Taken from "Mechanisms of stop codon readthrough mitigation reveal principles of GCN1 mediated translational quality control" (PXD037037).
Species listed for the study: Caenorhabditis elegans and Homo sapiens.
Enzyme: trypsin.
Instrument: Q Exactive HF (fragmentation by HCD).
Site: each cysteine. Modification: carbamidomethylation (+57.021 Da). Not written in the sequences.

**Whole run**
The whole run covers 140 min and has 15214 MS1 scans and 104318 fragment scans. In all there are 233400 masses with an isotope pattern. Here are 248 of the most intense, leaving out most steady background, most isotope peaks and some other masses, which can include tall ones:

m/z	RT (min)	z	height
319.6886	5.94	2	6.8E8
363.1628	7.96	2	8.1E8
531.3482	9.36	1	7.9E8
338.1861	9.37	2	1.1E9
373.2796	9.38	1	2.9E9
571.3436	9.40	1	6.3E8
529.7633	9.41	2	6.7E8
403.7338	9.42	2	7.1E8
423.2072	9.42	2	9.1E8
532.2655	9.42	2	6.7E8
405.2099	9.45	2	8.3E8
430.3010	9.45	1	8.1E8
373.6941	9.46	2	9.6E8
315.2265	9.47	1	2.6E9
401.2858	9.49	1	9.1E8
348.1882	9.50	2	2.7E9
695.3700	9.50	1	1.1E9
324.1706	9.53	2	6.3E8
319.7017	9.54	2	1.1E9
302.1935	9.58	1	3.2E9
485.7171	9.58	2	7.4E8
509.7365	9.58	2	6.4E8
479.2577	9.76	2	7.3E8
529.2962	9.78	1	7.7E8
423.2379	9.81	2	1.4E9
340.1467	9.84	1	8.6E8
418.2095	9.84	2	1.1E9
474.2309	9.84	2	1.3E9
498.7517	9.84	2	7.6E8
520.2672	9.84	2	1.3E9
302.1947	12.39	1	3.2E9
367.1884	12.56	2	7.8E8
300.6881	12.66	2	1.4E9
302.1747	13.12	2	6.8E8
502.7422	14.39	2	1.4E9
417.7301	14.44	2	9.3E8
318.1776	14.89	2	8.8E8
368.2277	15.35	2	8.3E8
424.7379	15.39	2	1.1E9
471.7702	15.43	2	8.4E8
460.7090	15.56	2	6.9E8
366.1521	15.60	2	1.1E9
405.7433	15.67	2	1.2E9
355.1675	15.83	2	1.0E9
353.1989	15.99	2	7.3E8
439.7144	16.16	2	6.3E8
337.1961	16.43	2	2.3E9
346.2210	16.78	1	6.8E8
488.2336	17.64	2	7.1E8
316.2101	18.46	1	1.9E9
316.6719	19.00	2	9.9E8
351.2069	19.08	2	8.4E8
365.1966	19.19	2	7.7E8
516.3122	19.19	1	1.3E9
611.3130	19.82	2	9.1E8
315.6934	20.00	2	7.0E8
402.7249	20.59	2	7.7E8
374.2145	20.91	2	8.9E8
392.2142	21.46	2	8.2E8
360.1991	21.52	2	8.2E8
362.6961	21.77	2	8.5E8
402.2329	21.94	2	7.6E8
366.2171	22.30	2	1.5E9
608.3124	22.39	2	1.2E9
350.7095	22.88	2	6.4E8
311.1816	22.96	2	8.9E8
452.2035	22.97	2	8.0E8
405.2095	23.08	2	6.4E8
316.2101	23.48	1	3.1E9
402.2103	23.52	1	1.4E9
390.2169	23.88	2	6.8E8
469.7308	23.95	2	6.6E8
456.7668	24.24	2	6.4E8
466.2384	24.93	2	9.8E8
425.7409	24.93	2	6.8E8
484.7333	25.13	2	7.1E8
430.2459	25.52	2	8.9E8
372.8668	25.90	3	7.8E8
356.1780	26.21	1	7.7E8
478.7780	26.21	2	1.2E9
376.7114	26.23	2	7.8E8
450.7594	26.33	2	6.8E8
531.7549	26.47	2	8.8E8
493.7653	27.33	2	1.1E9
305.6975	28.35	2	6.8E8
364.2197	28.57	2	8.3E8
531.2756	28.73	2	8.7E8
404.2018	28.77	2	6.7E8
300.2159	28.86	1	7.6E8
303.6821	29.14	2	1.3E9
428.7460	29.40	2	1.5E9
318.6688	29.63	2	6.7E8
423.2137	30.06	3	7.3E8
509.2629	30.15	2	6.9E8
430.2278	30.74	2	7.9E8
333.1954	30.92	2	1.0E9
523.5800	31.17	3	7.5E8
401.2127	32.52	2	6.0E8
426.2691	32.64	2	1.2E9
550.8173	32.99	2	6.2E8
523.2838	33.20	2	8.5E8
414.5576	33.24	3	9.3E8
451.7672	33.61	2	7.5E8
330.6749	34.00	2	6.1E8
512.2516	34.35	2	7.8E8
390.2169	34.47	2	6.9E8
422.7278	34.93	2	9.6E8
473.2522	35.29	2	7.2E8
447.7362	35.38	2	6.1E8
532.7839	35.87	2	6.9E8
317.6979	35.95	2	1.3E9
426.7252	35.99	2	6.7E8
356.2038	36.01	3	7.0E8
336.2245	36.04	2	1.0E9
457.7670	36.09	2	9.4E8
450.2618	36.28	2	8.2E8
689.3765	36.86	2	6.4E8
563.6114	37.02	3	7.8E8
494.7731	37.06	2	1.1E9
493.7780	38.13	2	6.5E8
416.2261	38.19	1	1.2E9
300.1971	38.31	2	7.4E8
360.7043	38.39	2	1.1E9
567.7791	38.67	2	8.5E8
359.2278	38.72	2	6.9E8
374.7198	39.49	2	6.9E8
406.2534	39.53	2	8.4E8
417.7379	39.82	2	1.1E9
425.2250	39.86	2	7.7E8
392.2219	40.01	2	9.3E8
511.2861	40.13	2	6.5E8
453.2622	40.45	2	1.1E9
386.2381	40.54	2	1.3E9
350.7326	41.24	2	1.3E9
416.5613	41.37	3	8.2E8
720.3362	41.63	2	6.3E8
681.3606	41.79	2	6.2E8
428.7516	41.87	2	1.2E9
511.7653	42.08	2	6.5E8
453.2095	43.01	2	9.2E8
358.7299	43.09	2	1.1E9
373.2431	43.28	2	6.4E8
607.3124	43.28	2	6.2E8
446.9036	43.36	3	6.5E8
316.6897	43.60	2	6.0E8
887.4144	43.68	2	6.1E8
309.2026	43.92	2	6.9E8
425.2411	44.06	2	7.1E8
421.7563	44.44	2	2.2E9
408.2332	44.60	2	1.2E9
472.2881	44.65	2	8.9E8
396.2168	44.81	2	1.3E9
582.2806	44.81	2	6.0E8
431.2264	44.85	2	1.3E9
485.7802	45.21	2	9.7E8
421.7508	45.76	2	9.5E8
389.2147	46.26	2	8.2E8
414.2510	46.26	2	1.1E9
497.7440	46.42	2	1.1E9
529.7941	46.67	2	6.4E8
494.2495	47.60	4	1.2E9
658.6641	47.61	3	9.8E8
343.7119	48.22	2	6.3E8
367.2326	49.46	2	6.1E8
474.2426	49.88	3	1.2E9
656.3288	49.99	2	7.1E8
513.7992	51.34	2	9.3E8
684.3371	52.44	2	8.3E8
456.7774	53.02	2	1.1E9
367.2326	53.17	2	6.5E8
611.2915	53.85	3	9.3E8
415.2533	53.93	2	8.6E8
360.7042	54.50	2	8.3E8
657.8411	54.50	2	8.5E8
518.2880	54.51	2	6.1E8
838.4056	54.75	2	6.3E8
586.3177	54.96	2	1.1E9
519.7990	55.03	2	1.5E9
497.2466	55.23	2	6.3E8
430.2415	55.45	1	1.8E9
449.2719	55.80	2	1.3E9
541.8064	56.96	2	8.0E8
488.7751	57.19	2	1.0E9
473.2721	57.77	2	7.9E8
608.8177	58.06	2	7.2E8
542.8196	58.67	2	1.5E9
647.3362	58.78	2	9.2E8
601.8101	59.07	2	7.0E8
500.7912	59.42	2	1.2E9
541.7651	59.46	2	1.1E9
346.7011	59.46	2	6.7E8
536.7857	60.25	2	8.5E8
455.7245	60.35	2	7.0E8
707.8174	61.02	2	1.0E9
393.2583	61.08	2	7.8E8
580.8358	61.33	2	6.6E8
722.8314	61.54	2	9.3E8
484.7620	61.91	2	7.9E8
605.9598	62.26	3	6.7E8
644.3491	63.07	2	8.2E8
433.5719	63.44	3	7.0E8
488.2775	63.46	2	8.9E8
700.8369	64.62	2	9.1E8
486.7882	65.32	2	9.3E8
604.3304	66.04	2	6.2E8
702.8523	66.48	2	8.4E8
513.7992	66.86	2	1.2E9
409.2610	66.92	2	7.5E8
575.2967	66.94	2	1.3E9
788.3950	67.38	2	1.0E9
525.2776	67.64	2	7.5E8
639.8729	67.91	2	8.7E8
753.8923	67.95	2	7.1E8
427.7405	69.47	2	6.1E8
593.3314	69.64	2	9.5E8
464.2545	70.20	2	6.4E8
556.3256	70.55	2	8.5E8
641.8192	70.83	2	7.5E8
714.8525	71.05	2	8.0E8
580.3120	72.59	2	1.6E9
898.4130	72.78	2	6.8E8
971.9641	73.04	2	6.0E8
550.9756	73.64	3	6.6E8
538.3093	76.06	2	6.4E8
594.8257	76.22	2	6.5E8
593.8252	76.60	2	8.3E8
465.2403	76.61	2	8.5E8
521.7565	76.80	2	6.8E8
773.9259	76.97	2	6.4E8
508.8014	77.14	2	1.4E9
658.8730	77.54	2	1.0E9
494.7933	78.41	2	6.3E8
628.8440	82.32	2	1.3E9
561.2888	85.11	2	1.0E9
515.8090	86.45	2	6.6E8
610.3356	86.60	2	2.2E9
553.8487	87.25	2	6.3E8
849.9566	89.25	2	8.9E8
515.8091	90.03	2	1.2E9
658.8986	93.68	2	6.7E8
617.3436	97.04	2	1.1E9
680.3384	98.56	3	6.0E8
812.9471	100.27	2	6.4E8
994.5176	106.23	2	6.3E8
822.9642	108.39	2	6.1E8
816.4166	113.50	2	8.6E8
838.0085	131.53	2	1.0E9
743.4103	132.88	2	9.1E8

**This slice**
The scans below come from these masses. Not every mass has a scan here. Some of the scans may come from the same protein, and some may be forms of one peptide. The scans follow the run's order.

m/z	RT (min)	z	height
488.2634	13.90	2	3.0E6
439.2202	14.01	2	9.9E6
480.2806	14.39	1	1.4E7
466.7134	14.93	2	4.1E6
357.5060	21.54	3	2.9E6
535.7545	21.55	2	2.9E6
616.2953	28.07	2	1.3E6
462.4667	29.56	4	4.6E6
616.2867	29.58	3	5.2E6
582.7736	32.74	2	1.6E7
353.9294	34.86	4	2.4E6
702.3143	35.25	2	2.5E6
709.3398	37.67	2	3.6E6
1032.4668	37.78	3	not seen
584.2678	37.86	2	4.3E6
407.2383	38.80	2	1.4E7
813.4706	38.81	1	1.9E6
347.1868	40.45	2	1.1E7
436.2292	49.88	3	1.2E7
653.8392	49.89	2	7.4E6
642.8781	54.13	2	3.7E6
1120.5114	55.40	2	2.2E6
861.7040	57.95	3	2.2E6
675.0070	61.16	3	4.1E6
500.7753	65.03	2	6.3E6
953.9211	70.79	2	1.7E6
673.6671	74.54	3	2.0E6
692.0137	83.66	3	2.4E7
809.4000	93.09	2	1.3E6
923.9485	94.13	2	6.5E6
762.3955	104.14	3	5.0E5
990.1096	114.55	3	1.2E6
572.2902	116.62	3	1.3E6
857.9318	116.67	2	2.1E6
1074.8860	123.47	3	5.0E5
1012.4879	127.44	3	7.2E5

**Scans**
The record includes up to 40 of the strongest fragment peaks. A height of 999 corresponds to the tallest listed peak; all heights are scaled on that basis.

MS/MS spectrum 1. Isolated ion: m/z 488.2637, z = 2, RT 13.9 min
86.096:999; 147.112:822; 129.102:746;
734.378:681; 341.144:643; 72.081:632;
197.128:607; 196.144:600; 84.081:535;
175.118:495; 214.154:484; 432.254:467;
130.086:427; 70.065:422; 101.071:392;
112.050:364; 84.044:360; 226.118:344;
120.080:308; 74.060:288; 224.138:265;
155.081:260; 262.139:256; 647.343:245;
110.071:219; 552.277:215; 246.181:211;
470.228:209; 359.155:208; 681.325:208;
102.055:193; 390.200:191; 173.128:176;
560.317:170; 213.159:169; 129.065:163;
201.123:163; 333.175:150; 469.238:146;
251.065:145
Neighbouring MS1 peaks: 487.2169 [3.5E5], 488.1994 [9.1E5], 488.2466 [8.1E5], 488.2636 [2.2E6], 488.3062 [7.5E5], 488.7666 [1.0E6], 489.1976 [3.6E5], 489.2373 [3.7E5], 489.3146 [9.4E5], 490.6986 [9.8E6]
Matches:
1) QLSSQGTVR, 99%
Protein: E3 ubiquitin-protein ligase makorin-2 (MKRN2, Q9H000, Homo sapiens)
Matched peaks:
- y1, 175.118
- y4, 432.254
- y5, 560.317
- y6, 647.343
- y7, 734.378
- b2-H2O, 224.138
- a1, 101.071
- a2, 214.154
- V immonium, 72.081
- T immonium, 74.060
- Q-NH3 immonium, 84.044
- L/I immonium, 86.096

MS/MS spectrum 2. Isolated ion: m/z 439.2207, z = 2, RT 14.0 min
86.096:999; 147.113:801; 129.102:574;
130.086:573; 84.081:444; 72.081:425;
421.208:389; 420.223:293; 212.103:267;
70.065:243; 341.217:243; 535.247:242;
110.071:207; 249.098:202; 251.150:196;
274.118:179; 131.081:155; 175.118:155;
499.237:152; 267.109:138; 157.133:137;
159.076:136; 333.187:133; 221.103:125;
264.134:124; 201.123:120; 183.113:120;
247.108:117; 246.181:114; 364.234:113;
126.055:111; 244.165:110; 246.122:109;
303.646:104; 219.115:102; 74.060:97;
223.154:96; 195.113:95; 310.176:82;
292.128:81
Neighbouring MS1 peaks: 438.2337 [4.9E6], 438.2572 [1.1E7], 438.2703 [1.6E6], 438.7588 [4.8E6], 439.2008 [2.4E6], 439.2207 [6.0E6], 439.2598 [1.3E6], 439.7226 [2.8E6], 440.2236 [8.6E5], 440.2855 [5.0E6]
Matches:
1) ASALSDASR, 95%
Protein: TBC1 domain family member 31 (TBC1D31, Q96DN5, Homo sapiens)
Matched peaks:
- y1, 175.118
- y3, 333.187
- y5, 535.247
- b2, 159.076
- b3-H2O, 212.103
- a2, 131.081
- L/I immonium, 86.096

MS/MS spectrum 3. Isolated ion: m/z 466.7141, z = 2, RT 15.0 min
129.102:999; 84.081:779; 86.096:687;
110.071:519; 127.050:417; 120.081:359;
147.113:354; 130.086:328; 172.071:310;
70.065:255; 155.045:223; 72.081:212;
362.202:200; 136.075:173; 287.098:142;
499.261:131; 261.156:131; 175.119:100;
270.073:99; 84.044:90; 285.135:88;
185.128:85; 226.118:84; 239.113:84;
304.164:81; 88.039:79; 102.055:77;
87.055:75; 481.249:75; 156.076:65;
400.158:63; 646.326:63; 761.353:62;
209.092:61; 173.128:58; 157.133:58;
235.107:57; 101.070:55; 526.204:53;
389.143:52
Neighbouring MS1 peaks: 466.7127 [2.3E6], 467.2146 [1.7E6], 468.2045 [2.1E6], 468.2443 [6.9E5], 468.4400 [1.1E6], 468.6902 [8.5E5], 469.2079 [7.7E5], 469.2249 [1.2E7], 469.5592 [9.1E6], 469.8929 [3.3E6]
Matches: not identified

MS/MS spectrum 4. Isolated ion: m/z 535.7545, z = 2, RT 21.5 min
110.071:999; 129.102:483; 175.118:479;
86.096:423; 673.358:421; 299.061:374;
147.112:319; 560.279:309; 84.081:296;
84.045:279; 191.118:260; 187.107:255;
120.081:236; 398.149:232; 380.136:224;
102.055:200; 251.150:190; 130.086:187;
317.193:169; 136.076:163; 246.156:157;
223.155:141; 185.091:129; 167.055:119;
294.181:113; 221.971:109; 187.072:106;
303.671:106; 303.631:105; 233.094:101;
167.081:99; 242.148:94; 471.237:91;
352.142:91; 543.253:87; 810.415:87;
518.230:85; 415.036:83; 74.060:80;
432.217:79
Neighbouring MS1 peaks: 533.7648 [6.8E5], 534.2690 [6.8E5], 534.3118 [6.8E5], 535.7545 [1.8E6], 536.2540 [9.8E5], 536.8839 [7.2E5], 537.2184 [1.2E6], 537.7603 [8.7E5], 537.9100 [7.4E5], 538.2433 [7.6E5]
Matches:
1) EMHLQDAAR, 99%
Protein: TBC1 domain family member 31 (TBC1D31, Q96DN5, Homo sapiens)
Matched peaks:
- y1, 175.118
- y2, 246.156
- y3, 317.193
- y4, 432.217
- y5, 560.279
- y6, 673.358
- y7, 810.415
- y8++, 471.237
- b3, 398.149
- y5-NH3, 543.253
- b3-H2O, 380.136
- a1, 102.055
- a2, 233.094
- internal DA, 187.072
- internal HL-CO, 223.155
- internal LQ, 242.148
- internal HL, 251.150
- E-H2O immonium, 84.045
- L/I immonium, 86.096
- H immonium, 110.071

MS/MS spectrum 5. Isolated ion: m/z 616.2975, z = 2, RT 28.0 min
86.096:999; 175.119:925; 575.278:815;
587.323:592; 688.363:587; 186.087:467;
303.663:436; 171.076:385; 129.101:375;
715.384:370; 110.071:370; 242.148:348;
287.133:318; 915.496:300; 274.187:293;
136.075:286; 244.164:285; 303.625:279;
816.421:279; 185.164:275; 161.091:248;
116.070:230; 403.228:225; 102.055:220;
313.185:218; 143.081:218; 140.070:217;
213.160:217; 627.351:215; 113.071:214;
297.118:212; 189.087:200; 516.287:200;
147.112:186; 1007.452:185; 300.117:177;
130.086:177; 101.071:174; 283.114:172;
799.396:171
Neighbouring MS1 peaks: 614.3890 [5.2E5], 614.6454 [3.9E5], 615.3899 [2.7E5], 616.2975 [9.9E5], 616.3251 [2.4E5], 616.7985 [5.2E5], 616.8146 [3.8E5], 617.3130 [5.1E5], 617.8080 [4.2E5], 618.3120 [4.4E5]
Matches:
1) ETGQQIGDEVR, 95%
Protein: Egl nine homolog 1 (EGLN1, Q9GZT9, Homo sapiens)
Matched peaks:
- y1, 175.119
- y2, 274.187
- y3, 403.228
- y5, 575.278
- y6, 688.363
- y7, 816.421
- y7-NH3, 799.396
- a1, 102.055
- internal TGQ, 287.133
- L/I immonium, 86.096
- Q immonium, 101.071
Probably co-isolated: STESLQANVQR/2 at m/z 616.81, with b2 189.087, y4 516.287, y5 587.323, y6 715.384, y8 915.496

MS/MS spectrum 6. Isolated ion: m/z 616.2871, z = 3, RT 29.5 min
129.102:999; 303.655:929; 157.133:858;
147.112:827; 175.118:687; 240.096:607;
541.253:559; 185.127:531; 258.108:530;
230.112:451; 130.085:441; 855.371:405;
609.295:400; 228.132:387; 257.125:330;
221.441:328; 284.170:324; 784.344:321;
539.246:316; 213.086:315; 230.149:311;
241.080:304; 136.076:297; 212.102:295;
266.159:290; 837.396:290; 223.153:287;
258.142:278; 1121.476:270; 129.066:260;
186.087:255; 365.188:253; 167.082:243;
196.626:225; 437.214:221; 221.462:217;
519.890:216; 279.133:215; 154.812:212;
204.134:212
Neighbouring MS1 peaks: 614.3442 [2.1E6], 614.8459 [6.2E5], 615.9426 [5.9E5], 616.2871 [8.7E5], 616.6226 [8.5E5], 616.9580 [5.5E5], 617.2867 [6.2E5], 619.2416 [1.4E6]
Matches:
1) QEINAAVEHAENPCHK, 90%
Protein: TBC1 domain family member 31 (TBC1D31, Q96DN5, Homo sapiens)
Matched peaks:
- y1, 147.112
- y2, 284.170
- y4, 541.253
- y6, 784.344
- y7, 855.371
- y9, 1121.476
- b2, 258.108
- y1-H2O, 129.102
- y1-NH3, 130.085
- y2-H2O, 266.159
- b2-H2O, 240.096
- b2-NH3, 241.080
- b5-NH3, 539.246
- b6-H2O, 609.295
- a2, 230.112
- internal NAA, 257.125
- internal AVEH, 437.214

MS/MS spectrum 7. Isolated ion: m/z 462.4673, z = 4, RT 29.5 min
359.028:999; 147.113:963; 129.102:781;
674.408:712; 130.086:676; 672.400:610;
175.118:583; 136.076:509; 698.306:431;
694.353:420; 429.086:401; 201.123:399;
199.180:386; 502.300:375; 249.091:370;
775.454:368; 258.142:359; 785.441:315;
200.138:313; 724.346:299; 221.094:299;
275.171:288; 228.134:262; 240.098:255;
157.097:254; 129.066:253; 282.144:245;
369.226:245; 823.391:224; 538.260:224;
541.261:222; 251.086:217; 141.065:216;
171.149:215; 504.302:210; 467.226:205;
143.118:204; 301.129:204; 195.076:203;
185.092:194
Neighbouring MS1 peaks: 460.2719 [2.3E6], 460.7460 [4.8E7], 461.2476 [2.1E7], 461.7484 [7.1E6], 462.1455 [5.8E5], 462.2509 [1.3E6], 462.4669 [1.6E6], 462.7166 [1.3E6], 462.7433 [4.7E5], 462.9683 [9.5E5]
Matches:
1) QEINAAVEHAENPCHK, 60%
2) another sequence or form, 40%
Protein: TBC1 domain family member 31 (TBC1D31, Q96DN5, Homo sapiens), if the peptide is right
Matched peaks:
- y1, 147.113
- y4, 541.261
- y1-H2O, 129.102
- y1-NH3, 130.086
- b2-H2O, 240.098
- b4-H2O, 467.226
- b5-H2O, 538.260

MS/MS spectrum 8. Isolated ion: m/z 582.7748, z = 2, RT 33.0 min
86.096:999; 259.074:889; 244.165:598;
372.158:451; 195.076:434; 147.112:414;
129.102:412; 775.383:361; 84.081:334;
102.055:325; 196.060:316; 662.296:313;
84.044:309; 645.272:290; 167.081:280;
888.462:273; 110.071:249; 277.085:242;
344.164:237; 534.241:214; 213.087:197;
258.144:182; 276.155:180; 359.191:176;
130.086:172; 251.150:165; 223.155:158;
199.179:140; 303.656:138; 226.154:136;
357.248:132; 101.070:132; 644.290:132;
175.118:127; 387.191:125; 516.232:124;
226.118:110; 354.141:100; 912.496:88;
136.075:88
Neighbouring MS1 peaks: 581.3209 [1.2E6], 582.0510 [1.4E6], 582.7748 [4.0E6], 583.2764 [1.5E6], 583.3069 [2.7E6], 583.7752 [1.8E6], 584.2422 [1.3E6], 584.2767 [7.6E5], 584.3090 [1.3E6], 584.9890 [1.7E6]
Matches:
1) EM[+15.9949]LLQEEEK, 99%
Protein: TBC1 domain family member 31 (TBC1D31, Q96DN5, Homo sapiens)
Matched peaks:
- y1, 147.112
- y2, 276.155
- y4, 534.241
- y5, 662.296
- y6, 775.383
- y7, 888.462
- b2, 277.085
- y1-H2O, 129.102
- y1-NH3, 130.086
- y2-H2O, 258.144
- y3-H2O, 387.191
- y4-H2O, 516.232
- y5-H2O, 644.290
- y5-NH3, 645.272
- b2-CH4SO, 213.087
- b2-H2O, 259.074
- b3-H2O, 372.158
- a1, 102.055
- E-H2O immonium, 84.044
- K-NH3 immonium, 84.081
- L/I immonium, 86.096
- Q immonium, 101.070

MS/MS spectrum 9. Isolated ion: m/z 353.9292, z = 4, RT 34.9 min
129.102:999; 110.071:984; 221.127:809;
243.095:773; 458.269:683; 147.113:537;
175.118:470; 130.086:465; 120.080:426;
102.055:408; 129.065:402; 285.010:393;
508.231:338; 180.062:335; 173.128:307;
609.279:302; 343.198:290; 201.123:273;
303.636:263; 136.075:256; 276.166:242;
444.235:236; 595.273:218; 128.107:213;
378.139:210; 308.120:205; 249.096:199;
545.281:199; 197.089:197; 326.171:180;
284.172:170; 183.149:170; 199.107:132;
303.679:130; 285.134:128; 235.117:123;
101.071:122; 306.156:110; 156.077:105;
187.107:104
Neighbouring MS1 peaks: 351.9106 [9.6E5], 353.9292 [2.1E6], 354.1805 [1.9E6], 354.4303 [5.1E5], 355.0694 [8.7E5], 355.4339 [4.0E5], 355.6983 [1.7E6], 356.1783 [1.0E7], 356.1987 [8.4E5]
Matches:
1) KVDLEEHMFHK, 90%
Protein: TBC1 domain family member 31 (TBC1D31, Q96DN5, Homo sapiens)
Matched peaks:
- y1, 147.113
- y2, 284.172
- b3, 343.198
- y1-H2O, 129.102
- y1-NH3, 130.086
- b3-NH3, 326.171
- E immonium, 102.055
- H immonium, 110.071
- F immonium, 120.080

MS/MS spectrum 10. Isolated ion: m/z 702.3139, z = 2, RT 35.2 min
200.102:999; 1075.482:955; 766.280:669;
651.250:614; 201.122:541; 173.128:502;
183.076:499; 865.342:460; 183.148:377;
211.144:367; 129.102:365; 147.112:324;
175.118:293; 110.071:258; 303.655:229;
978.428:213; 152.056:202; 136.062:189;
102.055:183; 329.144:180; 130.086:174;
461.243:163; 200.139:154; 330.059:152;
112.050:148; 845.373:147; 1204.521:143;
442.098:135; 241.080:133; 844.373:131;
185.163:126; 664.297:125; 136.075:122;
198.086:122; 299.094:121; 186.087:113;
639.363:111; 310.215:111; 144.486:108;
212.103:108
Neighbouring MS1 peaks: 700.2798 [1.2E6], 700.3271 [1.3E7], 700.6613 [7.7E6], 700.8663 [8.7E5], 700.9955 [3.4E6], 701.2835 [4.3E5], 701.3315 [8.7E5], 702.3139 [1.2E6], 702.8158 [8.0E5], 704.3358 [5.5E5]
Matches: no peptide assigned

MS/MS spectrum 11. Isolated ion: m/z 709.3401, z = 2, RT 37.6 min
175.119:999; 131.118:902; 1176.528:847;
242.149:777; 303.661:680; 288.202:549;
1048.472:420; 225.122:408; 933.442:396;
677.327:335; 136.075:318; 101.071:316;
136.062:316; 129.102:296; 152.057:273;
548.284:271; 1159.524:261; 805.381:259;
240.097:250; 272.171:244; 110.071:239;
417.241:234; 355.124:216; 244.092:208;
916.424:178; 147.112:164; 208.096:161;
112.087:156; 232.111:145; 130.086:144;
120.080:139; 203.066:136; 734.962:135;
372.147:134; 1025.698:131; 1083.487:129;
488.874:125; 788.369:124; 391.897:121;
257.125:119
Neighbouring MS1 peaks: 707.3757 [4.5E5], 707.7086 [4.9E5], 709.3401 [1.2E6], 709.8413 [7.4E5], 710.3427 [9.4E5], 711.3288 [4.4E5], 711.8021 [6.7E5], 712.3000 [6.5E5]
Matches:
1) LQQDQQEMELR, 99%
Protein: TBC1 domain family member 31 (TBC1D31, Q96DN5, Homo sapiens)
Matched peaks:
- y1, 175.119
- y2, 288.202
- y3, 417.241
- y4, 548.284
- y5, 677.327
- y6, 805.381
- y7, 933.442
- y8, 1048.472
- y9, 1176.528
- b2, 242.149
- y7-NH3, 916.424
- b2-NH3, 225.122
- internal QD, 244.092
- internal QQ, 257.125
- internal QQD, 372.147
- Q immonium, 101.071
- R-NH3 immonium, 112.087

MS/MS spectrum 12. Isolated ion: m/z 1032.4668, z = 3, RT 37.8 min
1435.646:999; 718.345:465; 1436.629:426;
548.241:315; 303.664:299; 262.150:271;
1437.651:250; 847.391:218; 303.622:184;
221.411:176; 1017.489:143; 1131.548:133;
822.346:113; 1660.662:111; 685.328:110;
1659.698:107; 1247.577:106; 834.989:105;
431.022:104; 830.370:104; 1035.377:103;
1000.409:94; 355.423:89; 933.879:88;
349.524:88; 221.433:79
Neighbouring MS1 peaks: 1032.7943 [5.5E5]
Matches: no reliable match

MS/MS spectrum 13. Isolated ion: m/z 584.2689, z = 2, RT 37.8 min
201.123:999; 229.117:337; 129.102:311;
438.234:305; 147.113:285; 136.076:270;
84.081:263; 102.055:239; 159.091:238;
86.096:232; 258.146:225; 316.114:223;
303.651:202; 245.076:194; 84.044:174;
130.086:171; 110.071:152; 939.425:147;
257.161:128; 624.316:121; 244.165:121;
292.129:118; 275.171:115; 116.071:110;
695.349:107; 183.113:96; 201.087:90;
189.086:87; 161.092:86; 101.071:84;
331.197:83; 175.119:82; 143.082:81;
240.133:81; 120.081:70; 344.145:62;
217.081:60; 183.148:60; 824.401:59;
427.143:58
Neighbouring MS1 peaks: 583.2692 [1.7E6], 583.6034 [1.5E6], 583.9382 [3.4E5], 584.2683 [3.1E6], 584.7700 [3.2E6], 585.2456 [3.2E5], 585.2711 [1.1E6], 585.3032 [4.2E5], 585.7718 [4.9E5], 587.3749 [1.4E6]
Matches:
1) VEDEAWYQK, 99%
Protein: TBC1 domain family member 31 (TBC1D31, Q96DN5, Homo sapiens)
Matched peaks:
- y1, 147.113
- y2, 275.171
- y3, 438.234
- y4, 624.316
- y5, 695.349
- y6, 824.401
- y7, 939.425
- b2, 229.117
- b3, 344.145
- y1-H2O, 129.102
- y1-NH3, 130.086
- y2-H2O, 257.161
- y2-NH3, 258.146
- a2, 201.123
- internal EA, 201.087
- internal ED-CO, 217.081
- internal ED, 245.076
- internal YQ, 292.129
- internal DEA, 316.114
- E-H2O immonium, 84.044
- K-NH3 immonium, 84.081
- Q immonium, 101.071
- E immonium, 102.055
- Y immonium, 136.076
- W immonium, 159.091

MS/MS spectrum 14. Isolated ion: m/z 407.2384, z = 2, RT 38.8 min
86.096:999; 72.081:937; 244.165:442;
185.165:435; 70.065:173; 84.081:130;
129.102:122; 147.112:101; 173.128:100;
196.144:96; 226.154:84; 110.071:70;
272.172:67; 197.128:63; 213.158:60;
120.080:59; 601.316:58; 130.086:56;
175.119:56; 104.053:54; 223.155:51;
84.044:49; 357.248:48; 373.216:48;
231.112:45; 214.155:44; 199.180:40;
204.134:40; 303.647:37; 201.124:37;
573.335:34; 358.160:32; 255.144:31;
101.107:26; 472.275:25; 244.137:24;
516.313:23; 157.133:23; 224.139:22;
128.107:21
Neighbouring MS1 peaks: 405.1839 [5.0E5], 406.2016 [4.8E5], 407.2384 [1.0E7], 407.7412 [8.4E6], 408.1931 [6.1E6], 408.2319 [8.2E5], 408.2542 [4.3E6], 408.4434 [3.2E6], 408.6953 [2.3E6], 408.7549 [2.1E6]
Matches:
1) VIEDLPK, 98%
Protein: TBC1 domain family member 31 (TBC1D31, Q96DN5, Homo sapiens)
Matched peaks:
- y1, 147.112
- y2, 244.165
- y3, 357.248
- y4, 472.275
- y5, 601.316
- b2, 213.158
- y1-H2O, 129.102
- y1-NH3, 130.086
- y2-H2O, 226.154
- a2, 185.165
- internal IED, 358.160
- P immonium, 70.065
- V immonium, 72.081
- E-H2O immonium, 84.044
- K-NH3 immonium, 84.081
- L/I immonium, 86.096
- K immonium, 101.107

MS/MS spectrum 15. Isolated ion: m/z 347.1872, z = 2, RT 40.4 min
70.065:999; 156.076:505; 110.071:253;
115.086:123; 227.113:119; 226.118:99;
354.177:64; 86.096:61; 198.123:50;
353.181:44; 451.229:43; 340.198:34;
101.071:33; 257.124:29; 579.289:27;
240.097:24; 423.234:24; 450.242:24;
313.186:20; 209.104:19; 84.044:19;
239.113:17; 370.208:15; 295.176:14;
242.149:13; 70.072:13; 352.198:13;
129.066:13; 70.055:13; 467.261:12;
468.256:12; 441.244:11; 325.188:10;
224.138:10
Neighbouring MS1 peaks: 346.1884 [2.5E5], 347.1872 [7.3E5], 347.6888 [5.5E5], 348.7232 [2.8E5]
Matches: no reliable match

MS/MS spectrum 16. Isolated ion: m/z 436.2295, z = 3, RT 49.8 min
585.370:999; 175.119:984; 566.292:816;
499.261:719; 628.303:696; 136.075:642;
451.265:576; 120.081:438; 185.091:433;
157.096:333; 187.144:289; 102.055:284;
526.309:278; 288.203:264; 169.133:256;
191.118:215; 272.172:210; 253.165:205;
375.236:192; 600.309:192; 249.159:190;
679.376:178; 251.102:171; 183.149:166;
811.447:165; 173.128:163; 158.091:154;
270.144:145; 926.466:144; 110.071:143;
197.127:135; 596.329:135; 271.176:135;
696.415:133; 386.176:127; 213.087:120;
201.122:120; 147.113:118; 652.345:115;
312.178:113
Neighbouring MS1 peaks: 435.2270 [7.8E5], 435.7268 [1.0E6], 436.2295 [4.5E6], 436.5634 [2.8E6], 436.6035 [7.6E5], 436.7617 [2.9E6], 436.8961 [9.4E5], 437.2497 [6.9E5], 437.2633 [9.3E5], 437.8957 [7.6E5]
Matches:
1) IRNDELDYLR, 99%
Protein: TBC1 domain family member 31 (TBC1D31, Q96DN5, Homo sapiens)
Matched peaks:
- y1, 175.119
- y2, 288.203
- y3, 451.265
- y4, 566.292
- y5, 679.376
- b4, 499.261
- b5, 628.303
- y1-NH3, 158.091
- y2-NH3, 271.176
- b2-NH3, 253.165
- a5, 600.309
- internal RND, 386.176
- E immonium, 102.055
- Y immonium, 136.075

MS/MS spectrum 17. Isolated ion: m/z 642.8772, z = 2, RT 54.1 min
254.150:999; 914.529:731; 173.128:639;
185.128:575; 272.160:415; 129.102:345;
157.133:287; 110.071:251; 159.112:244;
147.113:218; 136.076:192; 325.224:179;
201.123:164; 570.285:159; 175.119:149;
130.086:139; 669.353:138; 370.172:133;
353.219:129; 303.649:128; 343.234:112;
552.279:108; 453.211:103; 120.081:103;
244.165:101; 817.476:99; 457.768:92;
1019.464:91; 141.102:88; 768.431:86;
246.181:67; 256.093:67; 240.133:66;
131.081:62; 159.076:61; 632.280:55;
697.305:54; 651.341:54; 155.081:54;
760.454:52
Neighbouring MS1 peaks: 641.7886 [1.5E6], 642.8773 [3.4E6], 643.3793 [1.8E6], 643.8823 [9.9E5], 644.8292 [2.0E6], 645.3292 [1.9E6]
Matches:
1) LASVPGSQTVVVK, 99%
Protein: Podocalyxin (PODXL, O00592, Homo sapiens)
Matched peaks:
- y1, 147.113
- y2, 246.181
- y7, 760.454
- y8, 817.476
- y9, 914.529
- y9++, 457.768
- b2, 185.128
- b3, 272.160
- y1-H2O, 129.102
- y1-NH3, 130.086
- b3-H2O, 254.150
- b4-H2O, 353.219
- a2, 157.133
- a3, 244.165
- internal AS-CO, 131.081
- internal PG, 155.081
- internal AS, 159.076
- internal TV-CO, 173.128
- internal TV, 201.123
- internal PGSQ, 370.172
- internal PGSQTV, 570.285

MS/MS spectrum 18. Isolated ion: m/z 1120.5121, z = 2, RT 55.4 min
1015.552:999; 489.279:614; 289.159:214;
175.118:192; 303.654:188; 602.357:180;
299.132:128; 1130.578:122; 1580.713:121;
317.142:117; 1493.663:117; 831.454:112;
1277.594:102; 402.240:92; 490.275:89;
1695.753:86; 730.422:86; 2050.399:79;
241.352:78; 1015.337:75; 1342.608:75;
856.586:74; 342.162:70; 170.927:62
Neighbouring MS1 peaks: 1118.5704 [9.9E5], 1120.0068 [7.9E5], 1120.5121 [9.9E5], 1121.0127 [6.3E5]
Matches:
1) TSQLNDSSEM[+15.9949]DPSTQISLNR selected as M+1, 98%
Protein: TBC1 domain family member 31 (TBC1D31, Q96DN5, Homo sapiens)
Matched peaks:
- y1, 175.118
- y2, 289.159
- y3, 402.240
- y4, 489.279
- y5, 602.357
- y6, 730.422
- y7, 831.454
- y9, 1015.552
- y10, 1130.578
- y11, 1277.594
- y13, 1493.663
- y14, 1580.713
- y15, 1695.753
- b3, 317.142
- b3-H2O, 299.132

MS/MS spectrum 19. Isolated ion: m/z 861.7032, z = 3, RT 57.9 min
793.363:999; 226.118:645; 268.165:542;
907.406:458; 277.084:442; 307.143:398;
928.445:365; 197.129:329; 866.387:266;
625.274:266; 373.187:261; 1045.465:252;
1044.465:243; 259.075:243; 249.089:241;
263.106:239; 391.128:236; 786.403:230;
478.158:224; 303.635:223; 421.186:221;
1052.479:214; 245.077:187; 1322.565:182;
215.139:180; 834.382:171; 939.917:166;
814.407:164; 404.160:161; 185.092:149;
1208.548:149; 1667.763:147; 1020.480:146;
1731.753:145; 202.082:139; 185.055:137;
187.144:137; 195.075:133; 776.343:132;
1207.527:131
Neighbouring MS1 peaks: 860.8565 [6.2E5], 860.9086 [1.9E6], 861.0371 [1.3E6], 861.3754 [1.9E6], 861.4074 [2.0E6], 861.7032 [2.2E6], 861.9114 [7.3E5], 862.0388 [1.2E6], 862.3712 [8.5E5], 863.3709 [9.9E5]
Matches: none found

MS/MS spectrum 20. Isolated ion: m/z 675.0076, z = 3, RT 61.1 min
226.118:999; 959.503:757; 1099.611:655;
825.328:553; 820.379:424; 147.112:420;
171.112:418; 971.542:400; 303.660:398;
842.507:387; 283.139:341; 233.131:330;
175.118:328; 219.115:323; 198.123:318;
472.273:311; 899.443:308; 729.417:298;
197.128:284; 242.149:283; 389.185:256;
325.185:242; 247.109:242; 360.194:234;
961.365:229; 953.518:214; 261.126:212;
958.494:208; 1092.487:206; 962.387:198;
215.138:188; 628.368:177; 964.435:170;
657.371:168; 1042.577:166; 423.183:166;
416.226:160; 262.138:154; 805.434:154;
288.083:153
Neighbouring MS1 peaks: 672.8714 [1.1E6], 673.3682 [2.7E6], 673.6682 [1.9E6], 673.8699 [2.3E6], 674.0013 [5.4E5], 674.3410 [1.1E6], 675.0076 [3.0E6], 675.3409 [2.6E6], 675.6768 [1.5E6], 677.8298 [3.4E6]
Matches:
1) PQGPSADGDVGAELTRPLDK, 99%
Protein: ATP-dependent RNA helicase SUPV3L1, mitochondrial (SUPV3L1, Q8IYB8, Homo sapiens)
Matched peaks:
- y1, 147.112
- y2, 262.138
- y4, 472.273
- y5, 628.368
- y6, 729.417
- y7, 842.507
- y8, 971.542
- y9, 1042.577
- y10, 1099.611
- y18++, 899.443
- b2, 226.118
- b3, 283.139
- b9, 825.328
- y8-H2O, 953.518
- a2, 198.123
- internal LT-H2O, 197.128
- internal LT, 215.138

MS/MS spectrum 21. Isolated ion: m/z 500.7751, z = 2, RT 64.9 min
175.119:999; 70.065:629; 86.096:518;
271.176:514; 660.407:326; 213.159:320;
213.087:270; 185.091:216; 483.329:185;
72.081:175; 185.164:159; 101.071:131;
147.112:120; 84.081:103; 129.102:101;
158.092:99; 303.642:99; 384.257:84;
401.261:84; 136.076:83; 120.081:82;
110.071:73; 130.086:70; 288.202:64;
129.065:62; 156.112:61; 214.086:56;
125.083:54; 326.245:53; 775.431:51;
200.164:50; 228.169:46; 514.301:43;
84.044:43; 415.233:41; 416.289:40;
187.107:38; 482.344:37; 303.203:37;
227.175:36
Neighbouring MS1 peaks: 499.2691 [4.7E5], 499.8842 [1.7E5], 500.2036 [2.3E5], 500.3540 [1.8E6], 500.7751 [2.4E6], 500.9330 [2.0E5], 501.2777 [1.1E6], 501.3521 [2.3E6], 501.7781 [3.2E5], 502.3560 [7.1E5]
Matches:
1) GAPDPFLGVK, 99%
Protein: Chondroitin sulfate glucuronyltransferase (CHPF2, Q9P2E5, Homo sapiens)
Matched peaks:
- y1, 147.112
- y3, 303.203
- y4, 416.289
- y6, 660.407
- y7, 775.431
- b2, 129.065
- y1-H2O, 129.102
- y1-NH3, 130.086
- y2-H2O, 228.169
- a2, 101.071
- internal PFLG, 415.233
- internal PFLGV, 514.301
- P immonium, 70.065
- V immonium, 72.081
- K-NH3 immonium, 84.081
- L/I immonium, 86.096
- F immonium, 120.081

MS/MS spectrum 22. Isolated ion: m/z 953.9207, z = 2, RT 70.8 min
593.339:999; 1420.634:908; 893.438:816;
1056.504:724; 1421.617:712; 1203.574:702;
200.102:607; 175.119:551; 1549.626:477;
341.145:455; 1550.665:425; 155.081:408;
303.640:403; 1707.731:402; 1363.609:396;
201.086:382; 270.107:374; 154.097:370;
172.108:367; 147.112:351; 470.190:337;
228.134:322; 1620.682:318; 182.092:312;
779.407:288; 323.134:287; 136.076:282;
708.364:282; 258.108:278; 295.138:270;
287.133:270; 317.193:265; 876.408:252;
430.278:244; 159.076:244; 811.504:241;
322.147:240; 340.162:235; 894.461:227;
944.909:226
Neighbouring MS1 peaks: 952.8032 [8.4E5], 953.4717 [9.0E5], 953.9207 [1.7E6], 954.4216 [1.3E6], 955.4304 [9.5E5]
Matches:
1) QASAEGCFYNADYLAAR, 99%
Protein: Chondroitin sulfate glucuronyltransferase (CHPF2, Q9P2E5, Homo sapiens)
Matched peaks:
- y1, 175.119
- y3, 317.193
- y4, 430.278
- y5, 593.339
- y6, 708.364
- y7, 779.407
- y8, 893.438
- y9, 1056.504
- y10, 1203.574
- y11, 1363.609
- y12, 1420.634
- y14, 1620.682
- y15, 1707.731
- b2, 200.102
- b3, 287.133
- y8-NH3, 876.408
- b2-H2O, 182.092
- b3-NH3, 270.107
- b4-H2O, 340.162
- b4-NH3, 341.145
- b5-NH3, 470.190
- a2, 172.108
- precursor-H2O++, 944.909
- internal AS, 159.076
- internal AE, 201.086
- internal AEG, 258.108
- Y immonium, 136.076

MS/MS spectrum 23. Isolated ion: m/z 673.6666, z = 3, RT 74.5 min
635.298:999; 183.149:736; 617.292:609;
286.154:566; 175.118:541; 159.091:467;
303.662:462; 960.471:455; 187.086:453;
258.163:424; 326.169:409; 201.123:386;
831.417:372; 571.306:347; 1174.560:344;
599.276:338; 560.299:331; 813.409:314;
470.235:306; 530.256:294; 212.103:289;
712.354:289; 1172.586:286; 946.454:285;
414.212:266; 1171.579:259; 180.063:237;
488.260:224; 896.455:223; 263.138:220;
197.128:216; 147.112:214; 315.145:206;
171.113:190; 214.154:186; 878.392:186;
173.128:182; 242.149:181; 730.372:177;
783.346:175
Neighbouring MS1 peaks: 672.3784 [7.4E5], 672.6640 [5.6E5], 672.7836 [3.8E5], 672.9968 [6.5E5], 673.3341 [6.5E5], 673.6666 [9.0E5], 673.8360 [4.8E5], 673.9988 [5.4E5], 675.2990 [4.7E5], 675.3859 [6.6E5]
Matches:
1) RM[+15.9949]LAM[+15.9949]PIDLDTLSPEER, 99%
Protein: Large ribosomal subunit protein mL55 (MRPL55, Q7Z7F7, Homo sapiens)
Matched peaks:
- y1, 175.118
- y4, 530.256
- y5, 617.292
- y6, 730.372
- y7, 831.417
- y8, 946.454
- y10, 1174.560
- b4, 488.260
- b5, 635.298
- b8, 960.471
- y2-H2O, 286.154
- y5-H2O, 599.276
- y6-H2O, 712.354
- y7-H2O, 813.409
- b7-H2O++, 414.212
- internal LS-CO, 173.128
- internal LS, 201.123
- internal PID, 326.169

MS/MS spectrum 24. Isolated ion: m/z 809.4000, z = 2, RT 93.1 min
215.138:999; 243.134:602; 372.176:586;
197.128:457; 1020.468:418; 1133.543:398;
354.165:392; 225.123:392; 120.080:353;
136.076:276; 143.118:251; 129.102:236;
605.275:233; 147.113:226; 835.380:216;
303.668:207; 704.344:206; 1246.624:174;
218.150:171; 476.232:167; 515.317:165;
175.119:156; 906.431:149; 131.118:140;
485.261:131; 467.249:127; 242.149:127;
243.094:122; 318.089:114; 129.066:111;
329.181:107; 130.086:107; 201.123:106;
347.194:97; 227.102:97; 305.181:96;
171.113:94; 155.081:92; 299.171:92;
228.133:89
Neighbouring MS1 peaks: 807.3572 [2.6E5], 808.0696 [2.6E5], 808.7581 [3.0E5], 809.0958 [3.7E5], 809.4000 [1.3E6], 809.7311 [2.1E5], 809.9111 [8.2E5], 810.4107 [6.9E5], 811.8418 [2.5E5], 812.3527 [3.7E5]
Matches:
1) EIEIINAMVEEEAK, 99%
Protein: TBC1 domain family member 31 (TBC1D31, Q96DN5, Homo sapiens)
Matched peaks:
- y1, 147.113
- y2, 218.150
- y3, 347.194
- y4, 476.232
- y5, 605.275
- y6, 704.344
- y7, 835.380
- y8, 906.431
- y9, 1020.468
- y10, 1133.543
- y11, 1246.624
- b2, 243.134
- b3, 372.176
- b4, 485.261
- y1-H2O, 129.102
- y1-NH3, 130.086
- y2-NH3, 201.123
- y3-H2O, 329.181
- b2-H2O, 225.123
- b3-H2O, 354.165
- b4-H2O, 467.249
- a2, 215.138
- internal IN, 228.133
- internal INA, 299.171

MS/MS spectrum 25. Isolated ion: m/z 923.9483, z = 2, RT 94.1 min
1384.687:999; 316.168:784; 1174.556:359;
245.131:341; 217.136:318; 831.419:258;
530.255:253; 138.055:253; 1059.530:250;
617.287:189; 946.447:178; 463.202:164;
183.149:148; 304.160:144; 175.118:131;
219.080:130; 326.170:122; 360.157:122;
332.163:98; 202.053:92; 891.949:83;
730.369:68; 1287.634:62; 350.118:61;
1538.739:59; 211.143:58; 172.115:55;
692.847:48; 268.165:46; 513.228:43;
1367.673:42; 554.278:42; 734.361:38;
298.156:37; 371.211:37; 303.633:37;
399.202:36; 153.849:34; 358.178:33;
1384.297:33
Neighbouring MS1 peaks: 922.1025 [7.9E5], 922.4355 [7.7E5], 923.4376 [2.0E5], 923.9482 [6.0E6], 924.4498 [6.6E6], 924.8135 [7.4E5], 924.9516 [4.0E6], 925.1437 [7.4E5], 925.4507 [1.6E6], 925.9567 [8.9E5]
Relative to scan 23, this peptide measures about 172.10 Da lighter. Recurring here: that scan's y1, y4, y5, y6, y7, y8 and y10. Moved by the same mass: that scan's b4 to 316.168 (b3 here), b5 to 463.202 (b4 here).
Matches:
1) MLAM[+15.9949]PIDLDTLSPEER, 99%
Protein: Large ribosomal subunit protein mL55 (MRPL55, Q7Z7F7, Homo sapiens)
Matched peaks:
- y1, 175.118
- y2, 304.160
- y4, 530.255
- y5, 617.287
- y6, 730.369
- y7, 831.419
- y8, 946.447
- y9, 1059.530
- y10, 1174.556
- y11, 1287.634
- y12, 1384.687
- y12++, 692.847
- b2, 245.131
- b3, 316.168
- b4, 463.202
- y4-NH3, 513.228
- y12-NH3, 1367.673
- b3-H2O, 298.156
- b4-CH4SO, 399.202
- a2, 217.136
- precursor-CH4SO++, 891.949
- internal PI-CO, 183.149
- internal PI, 211.143
- internal AM[+15.9949], 219.080
- internal PID, 326.170
- internal LAM[+15.9949], 332.163
- internal M[+15.9949]PI, 358.178
- internal PIDLD, 554.278

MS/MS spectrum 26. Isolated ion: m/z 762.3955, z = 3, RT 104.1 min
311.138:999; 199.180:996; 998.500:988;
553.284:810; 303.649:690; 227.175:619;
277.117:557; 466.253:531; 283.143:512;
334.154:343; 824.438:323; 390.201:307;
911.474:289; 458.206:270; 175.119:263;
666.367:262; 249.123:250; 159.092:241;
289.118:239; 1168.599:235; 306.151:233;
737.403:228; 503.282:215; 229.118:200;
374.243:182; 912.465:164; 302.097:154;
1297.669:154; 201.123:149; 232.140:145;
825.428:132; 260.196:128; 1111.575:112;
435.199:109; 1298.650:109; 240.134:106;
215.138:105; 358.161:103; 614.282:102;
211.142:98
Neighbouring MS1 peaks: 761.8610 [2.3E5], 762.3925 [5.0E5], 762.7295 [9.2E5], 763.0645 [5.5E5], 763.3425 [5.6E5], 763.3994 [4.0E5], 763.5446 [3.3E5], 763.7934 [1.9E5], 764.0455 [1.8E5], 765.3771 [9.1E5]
Matches:
1) LLFEIGSLDEGISSSAISPHGR, 99%
Protein: TBC1 domain family member 31 (TBC1D31, Q96DN5, Homo sapiens)
Matched peaks:
- y1, 175.119
- y2, 232.140
- y4, 466.253
- y5, 553.284
- y6, 666.367
- y7, 737.403
- y8, 824.438
- y9, 911.474
- y10, 998.500
- y11, 1111.575
- y12, 1168.599
- b2, 227.175
- b3, 374.243
- b4, 503.282
- a2, 199.180
- internal SL, 201.123
- internal LD, 229.118
- internal FE-CO, 249.123
- internal FE, 277.117
- internal DEG, 302.097
- internal LDE, 358.161
- internal LFE, 390.201

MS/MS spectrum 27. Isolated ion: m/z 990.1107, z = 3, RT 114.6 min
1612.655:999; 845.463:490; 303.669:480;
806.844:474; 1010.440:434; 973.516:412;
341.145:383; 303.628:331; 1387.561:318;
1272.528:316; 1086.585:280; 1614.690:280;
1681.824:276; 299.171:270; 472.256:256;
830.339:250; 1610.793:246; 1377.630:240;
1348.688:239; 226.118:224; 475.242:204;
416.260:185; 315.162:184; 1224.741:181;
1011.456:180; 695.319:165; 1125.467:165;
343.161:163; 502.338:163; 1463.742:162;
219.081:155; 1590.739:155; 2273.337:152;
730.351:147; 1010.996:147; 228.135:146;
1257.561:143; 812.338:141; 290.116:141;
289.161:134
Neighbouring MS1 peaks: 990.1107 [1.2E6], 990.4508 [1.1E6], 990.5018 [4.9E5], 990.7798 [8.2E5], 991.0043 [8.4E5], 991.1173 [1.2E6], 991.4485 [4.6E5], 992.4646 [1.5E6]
Matches:
1) AM[+15.9949]AETFYLSNIVPQDFDNNSGYWNR, 99%
Protein: Nuclease EXOG, mitochondrial (EXOG, Q9Y2C4, Homo sapiens)
Matched peaks:
- y2, 289.161
- y3, 475.242
- y5, 695.319
- y8, 1010.440
- y9, 1125.467
- y10, 1272.528
- y11, 1387.561
- y13, 1612.655
- y13++, 806.844
- b2, 219.081
- b3, 290.116
- b7, 830.339
- b11, 1257.561
- b3-CH4SO, 226.118
- b7-H2O, 812.338
- internal PQD, 341.145

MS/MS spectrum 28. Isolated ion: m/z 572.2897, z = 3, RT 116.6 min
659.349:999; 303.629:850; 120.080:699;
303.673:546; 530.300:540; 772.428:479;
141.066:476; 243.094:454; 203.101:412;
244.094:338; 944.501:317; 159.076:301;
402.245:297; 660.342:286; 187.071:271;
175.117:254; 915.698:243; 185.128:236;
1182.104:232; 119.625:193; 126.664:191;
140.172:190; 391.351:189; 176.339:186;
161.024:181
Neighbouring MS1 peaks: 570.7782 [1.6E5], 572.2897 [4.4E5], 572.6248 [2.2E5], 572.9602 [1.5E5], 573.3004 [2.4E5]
Matches:
1) ADVGDALETALEQLNR, 90%
Protein: Chondroitin sulfate glucuronyltransferase (CHPF2, Q9P2E5, Homo sapiens)
Matched peaks:
- y1, 175.117
- y3, 402.245
- y4, 530.300
- y5, 659.349
- y6, 772.428
- y8, 944.501
- b2, 187.071
- a2, 159.076
- internal GDA, 244.094

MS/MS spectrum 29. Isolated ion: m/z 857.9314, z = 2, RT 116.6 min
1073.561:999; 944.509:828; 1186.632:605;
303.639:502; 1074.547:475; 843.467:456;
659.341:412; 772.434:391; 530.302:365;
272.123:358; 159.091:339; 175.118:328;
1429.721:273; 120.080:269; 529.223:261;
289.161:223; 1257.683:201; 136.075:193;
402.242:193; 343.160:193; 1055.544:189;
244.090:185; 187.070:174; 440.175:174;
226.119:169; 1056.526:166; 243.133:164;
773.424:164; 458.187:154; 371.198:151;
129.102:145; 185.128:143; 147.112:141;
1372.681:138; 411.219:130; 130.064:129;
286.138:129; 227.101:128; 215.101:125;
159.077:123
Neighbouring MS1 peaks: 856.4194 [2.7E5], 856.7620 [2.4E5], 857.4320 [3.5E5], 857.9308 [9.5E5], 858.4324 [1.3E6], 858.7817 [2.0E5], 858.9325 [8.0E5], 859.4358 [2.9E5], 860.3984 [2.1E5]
The same neutral mass as scan 28, in a different charge state and at about the same time. The peaks in common include scan 28's b2, y1, y3, y4, y5, y6 and y8.
Matches:
1) ADVGDALETALEQLNR, 99%
Protein: Chondroitin sulfate glucuronyltransferase (CHPF2, Q9P2E5, Homo sapiens)
Matched peaks:
- y1, 175.118
- y2, 289.161
- y3, 402.242
- y4, 530.302
- y5, 659.341
- y6, 772.434
- y7, 843.467
- y8, 944.509
- y9, 1073.561
- y10, 1186.632
- y11, 1257.683
- y12, 1372.681
- y13, 1429.721
- b2, 187.070
- b3, 286.138
- b4, 343.160
- b5, 458.187
- b6, 529.223
- b11, 1056.526
- y9-H2O, 1055.544
- b5-H2O, 440.175
- a2, 159.077
- internal AL, 185.128
- internal DV, 215.101
- internal LE, 243.133
- internal GDA, 244.090
- internal DVG, 272.123

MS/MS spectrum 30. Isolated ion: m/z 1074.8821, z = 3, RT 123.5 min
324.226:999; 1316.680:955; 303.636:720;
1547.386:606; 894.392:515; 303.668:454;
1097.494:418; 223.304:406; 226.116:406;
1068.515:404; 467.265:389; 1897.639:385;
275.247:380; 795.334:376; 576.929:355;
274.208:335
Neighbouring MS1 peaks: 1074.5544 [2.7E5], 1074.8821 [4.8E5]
Matches:
1) LPILSEEQVIM[+15.9949]EAVAEHPIVIVCGETGSGK selected as M+1, 55%
2) another sequence or form, 45%
Protein: Probable ATP-dependent RNA helicase DHX37 (DHX37, Q8IY37, Homo sapiens), if the peptide is right
Matched peaks:
- y8, 795.334
- y9, 894.392
- y13, 1316.680
- b3, 324.226

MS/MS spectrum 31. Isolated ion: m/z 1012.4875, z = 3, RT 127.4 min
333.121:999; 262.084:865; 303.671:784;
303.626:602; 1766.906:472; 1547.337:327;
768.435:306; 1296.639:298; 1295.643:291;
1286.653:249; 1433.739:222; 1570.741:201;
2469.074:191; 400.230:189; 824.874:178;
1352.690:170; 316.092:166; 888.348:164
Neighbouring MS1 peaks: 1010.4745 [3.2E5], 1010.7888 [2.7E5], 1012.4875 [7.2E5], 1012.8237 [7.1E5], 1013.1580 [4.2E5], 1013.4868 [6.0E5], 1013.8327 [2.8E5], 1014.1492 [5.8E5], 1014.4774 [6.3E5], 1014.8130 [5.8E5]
Matches:
1) M[+15.9949]NAISGWQAFFPVHFQEFNPALSPQR, 90%
Protein: Chondroitin sulfate glucuronyltransferase (CHPF2, Q9P2E5, Homo sapiens)
Matched peaks:
- y3, 400.230
- y7, 768.435
- y11, 1286.653
- y12, 1433.739
- y15, 1766.906
- y22++, 1295.643
- b2, 262.084
- b3, 333.121
- b3-NH3, 316.092

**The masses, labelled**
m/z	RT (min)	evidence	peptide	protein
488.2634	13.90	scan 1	QLSSQGTVR	MKRN2
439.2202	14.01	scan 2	ASALSDASR	TBC1D31
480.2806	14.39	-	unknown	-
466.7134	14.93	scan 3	unknown	-
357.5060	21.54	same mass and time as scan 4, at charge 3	EMHLQDAAR	TBC1D31
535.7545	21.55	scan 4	EMHLQDAAR	TBC1D31
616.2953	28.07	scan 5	ETGQQIGDEVR	EGLN1
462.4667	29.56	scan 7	QEINAAVEHAENPCHK (uncertain)	TBC1D31, if the peptide is right
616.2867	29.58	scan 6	QEINAAVEHAENPCHK	TBC1D31
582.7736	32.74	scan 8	EM[+15.9949]LLQEEEK	TBC1D31
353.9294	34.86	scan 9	KVDLEEHMFHK	TBC1D31
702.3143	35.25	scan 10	unknown	-
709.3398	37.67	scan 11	LQQDQQEMELR	TBC1D31
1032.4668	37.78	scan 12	unknown	-
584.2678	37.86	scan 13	VEDEAWYQK	TBC1D31
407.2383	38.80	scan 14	VIEDLPK	TBC1D31
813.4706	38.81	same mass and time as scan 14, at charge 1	VIEDLPK	TBC1D31
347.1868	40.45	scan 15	unknown	-
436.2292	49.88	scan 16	IRNDELDYLR	TBC1D31
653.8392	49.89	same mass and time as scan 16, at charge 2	IRNDELDYLR	TBC1D31
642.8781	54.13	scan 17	LASVPGSQTVVVK	PODXL
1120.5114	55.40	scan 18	TSQLNDSSEM[+15.9949]DPSTQISLNR selected as M+1	TBC1D31
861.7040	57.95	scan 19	unknown	-
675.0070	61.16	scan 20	PQGPSADGDVGAELTRPLDK	SUPV3L1
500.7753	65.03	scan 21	GAPDPFLGVK	CHPF2
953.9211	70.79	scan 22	QASAEGCFYNADYLAAR	CHPF2
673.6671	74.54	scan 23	RM[+15.9949]LAM[+15.9949]PIDLDTLSPEER	MRPL55
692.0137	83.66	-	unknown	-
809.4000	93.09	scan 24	EIEIINAMVEEEAK	TBC1D31
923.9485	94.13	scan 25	MLAM[+15.9949]PIDLDTLSPEER	MRPL55
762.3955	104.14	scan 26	LLFEIGSLDEGISSSAISPHGR	TBC1D31
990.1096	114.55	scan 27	AM[+15.9949]AETFYLSNIVPQDFDNNSGYWNR	EXOG
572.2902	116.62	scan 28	ADVGDALETALEQLNR	CHPF2
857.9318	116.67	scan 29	ADVGDALETALEQLNR	CHPF2
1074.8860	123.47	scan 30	LPILSEEQVIM[+15.9949]EAVAEHPIVIVCGETGSGK selected as M+1 (uncertain)	DHX37, if the peptide is right
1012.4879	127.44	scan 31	M[+15.9949]NAISGWQAFFPVHFQEFNPALSPQR	CHPF2

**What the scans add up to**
- Scans 2, 4, 6, 8, 9, 11, 13, 14, 16, 18, 24 and 26: 12 peptides of TBC1 domain family member 31 (TBC1D31, Q96DN5, Homo sapiens). These scans cover residues 298-319, 352-358, 695-704, 721-729, 742-750, 769-777, 783-793, 856-866, 931-944, 962-970, 976-991 and 1008-1027 of its 1066 residues. Scan 7 may belong here too.
- Scans 21, 22, 28, 29 and 31: 4 peptides of Chondroitin sulfate glucuronyltransferase (CHPF2, Q9P2E5, Homo sapiens). These scans cover residues 401-416, 537-546, 609-634 and 667-683 of its 772 residues.
- Scans 23 and 25: 2 peptides of Large ribosomal subunit protein mL55 (MRPL55, Q7Z7F7, Homo sapiens). These scans cover residues 73-89 of its 128 residues.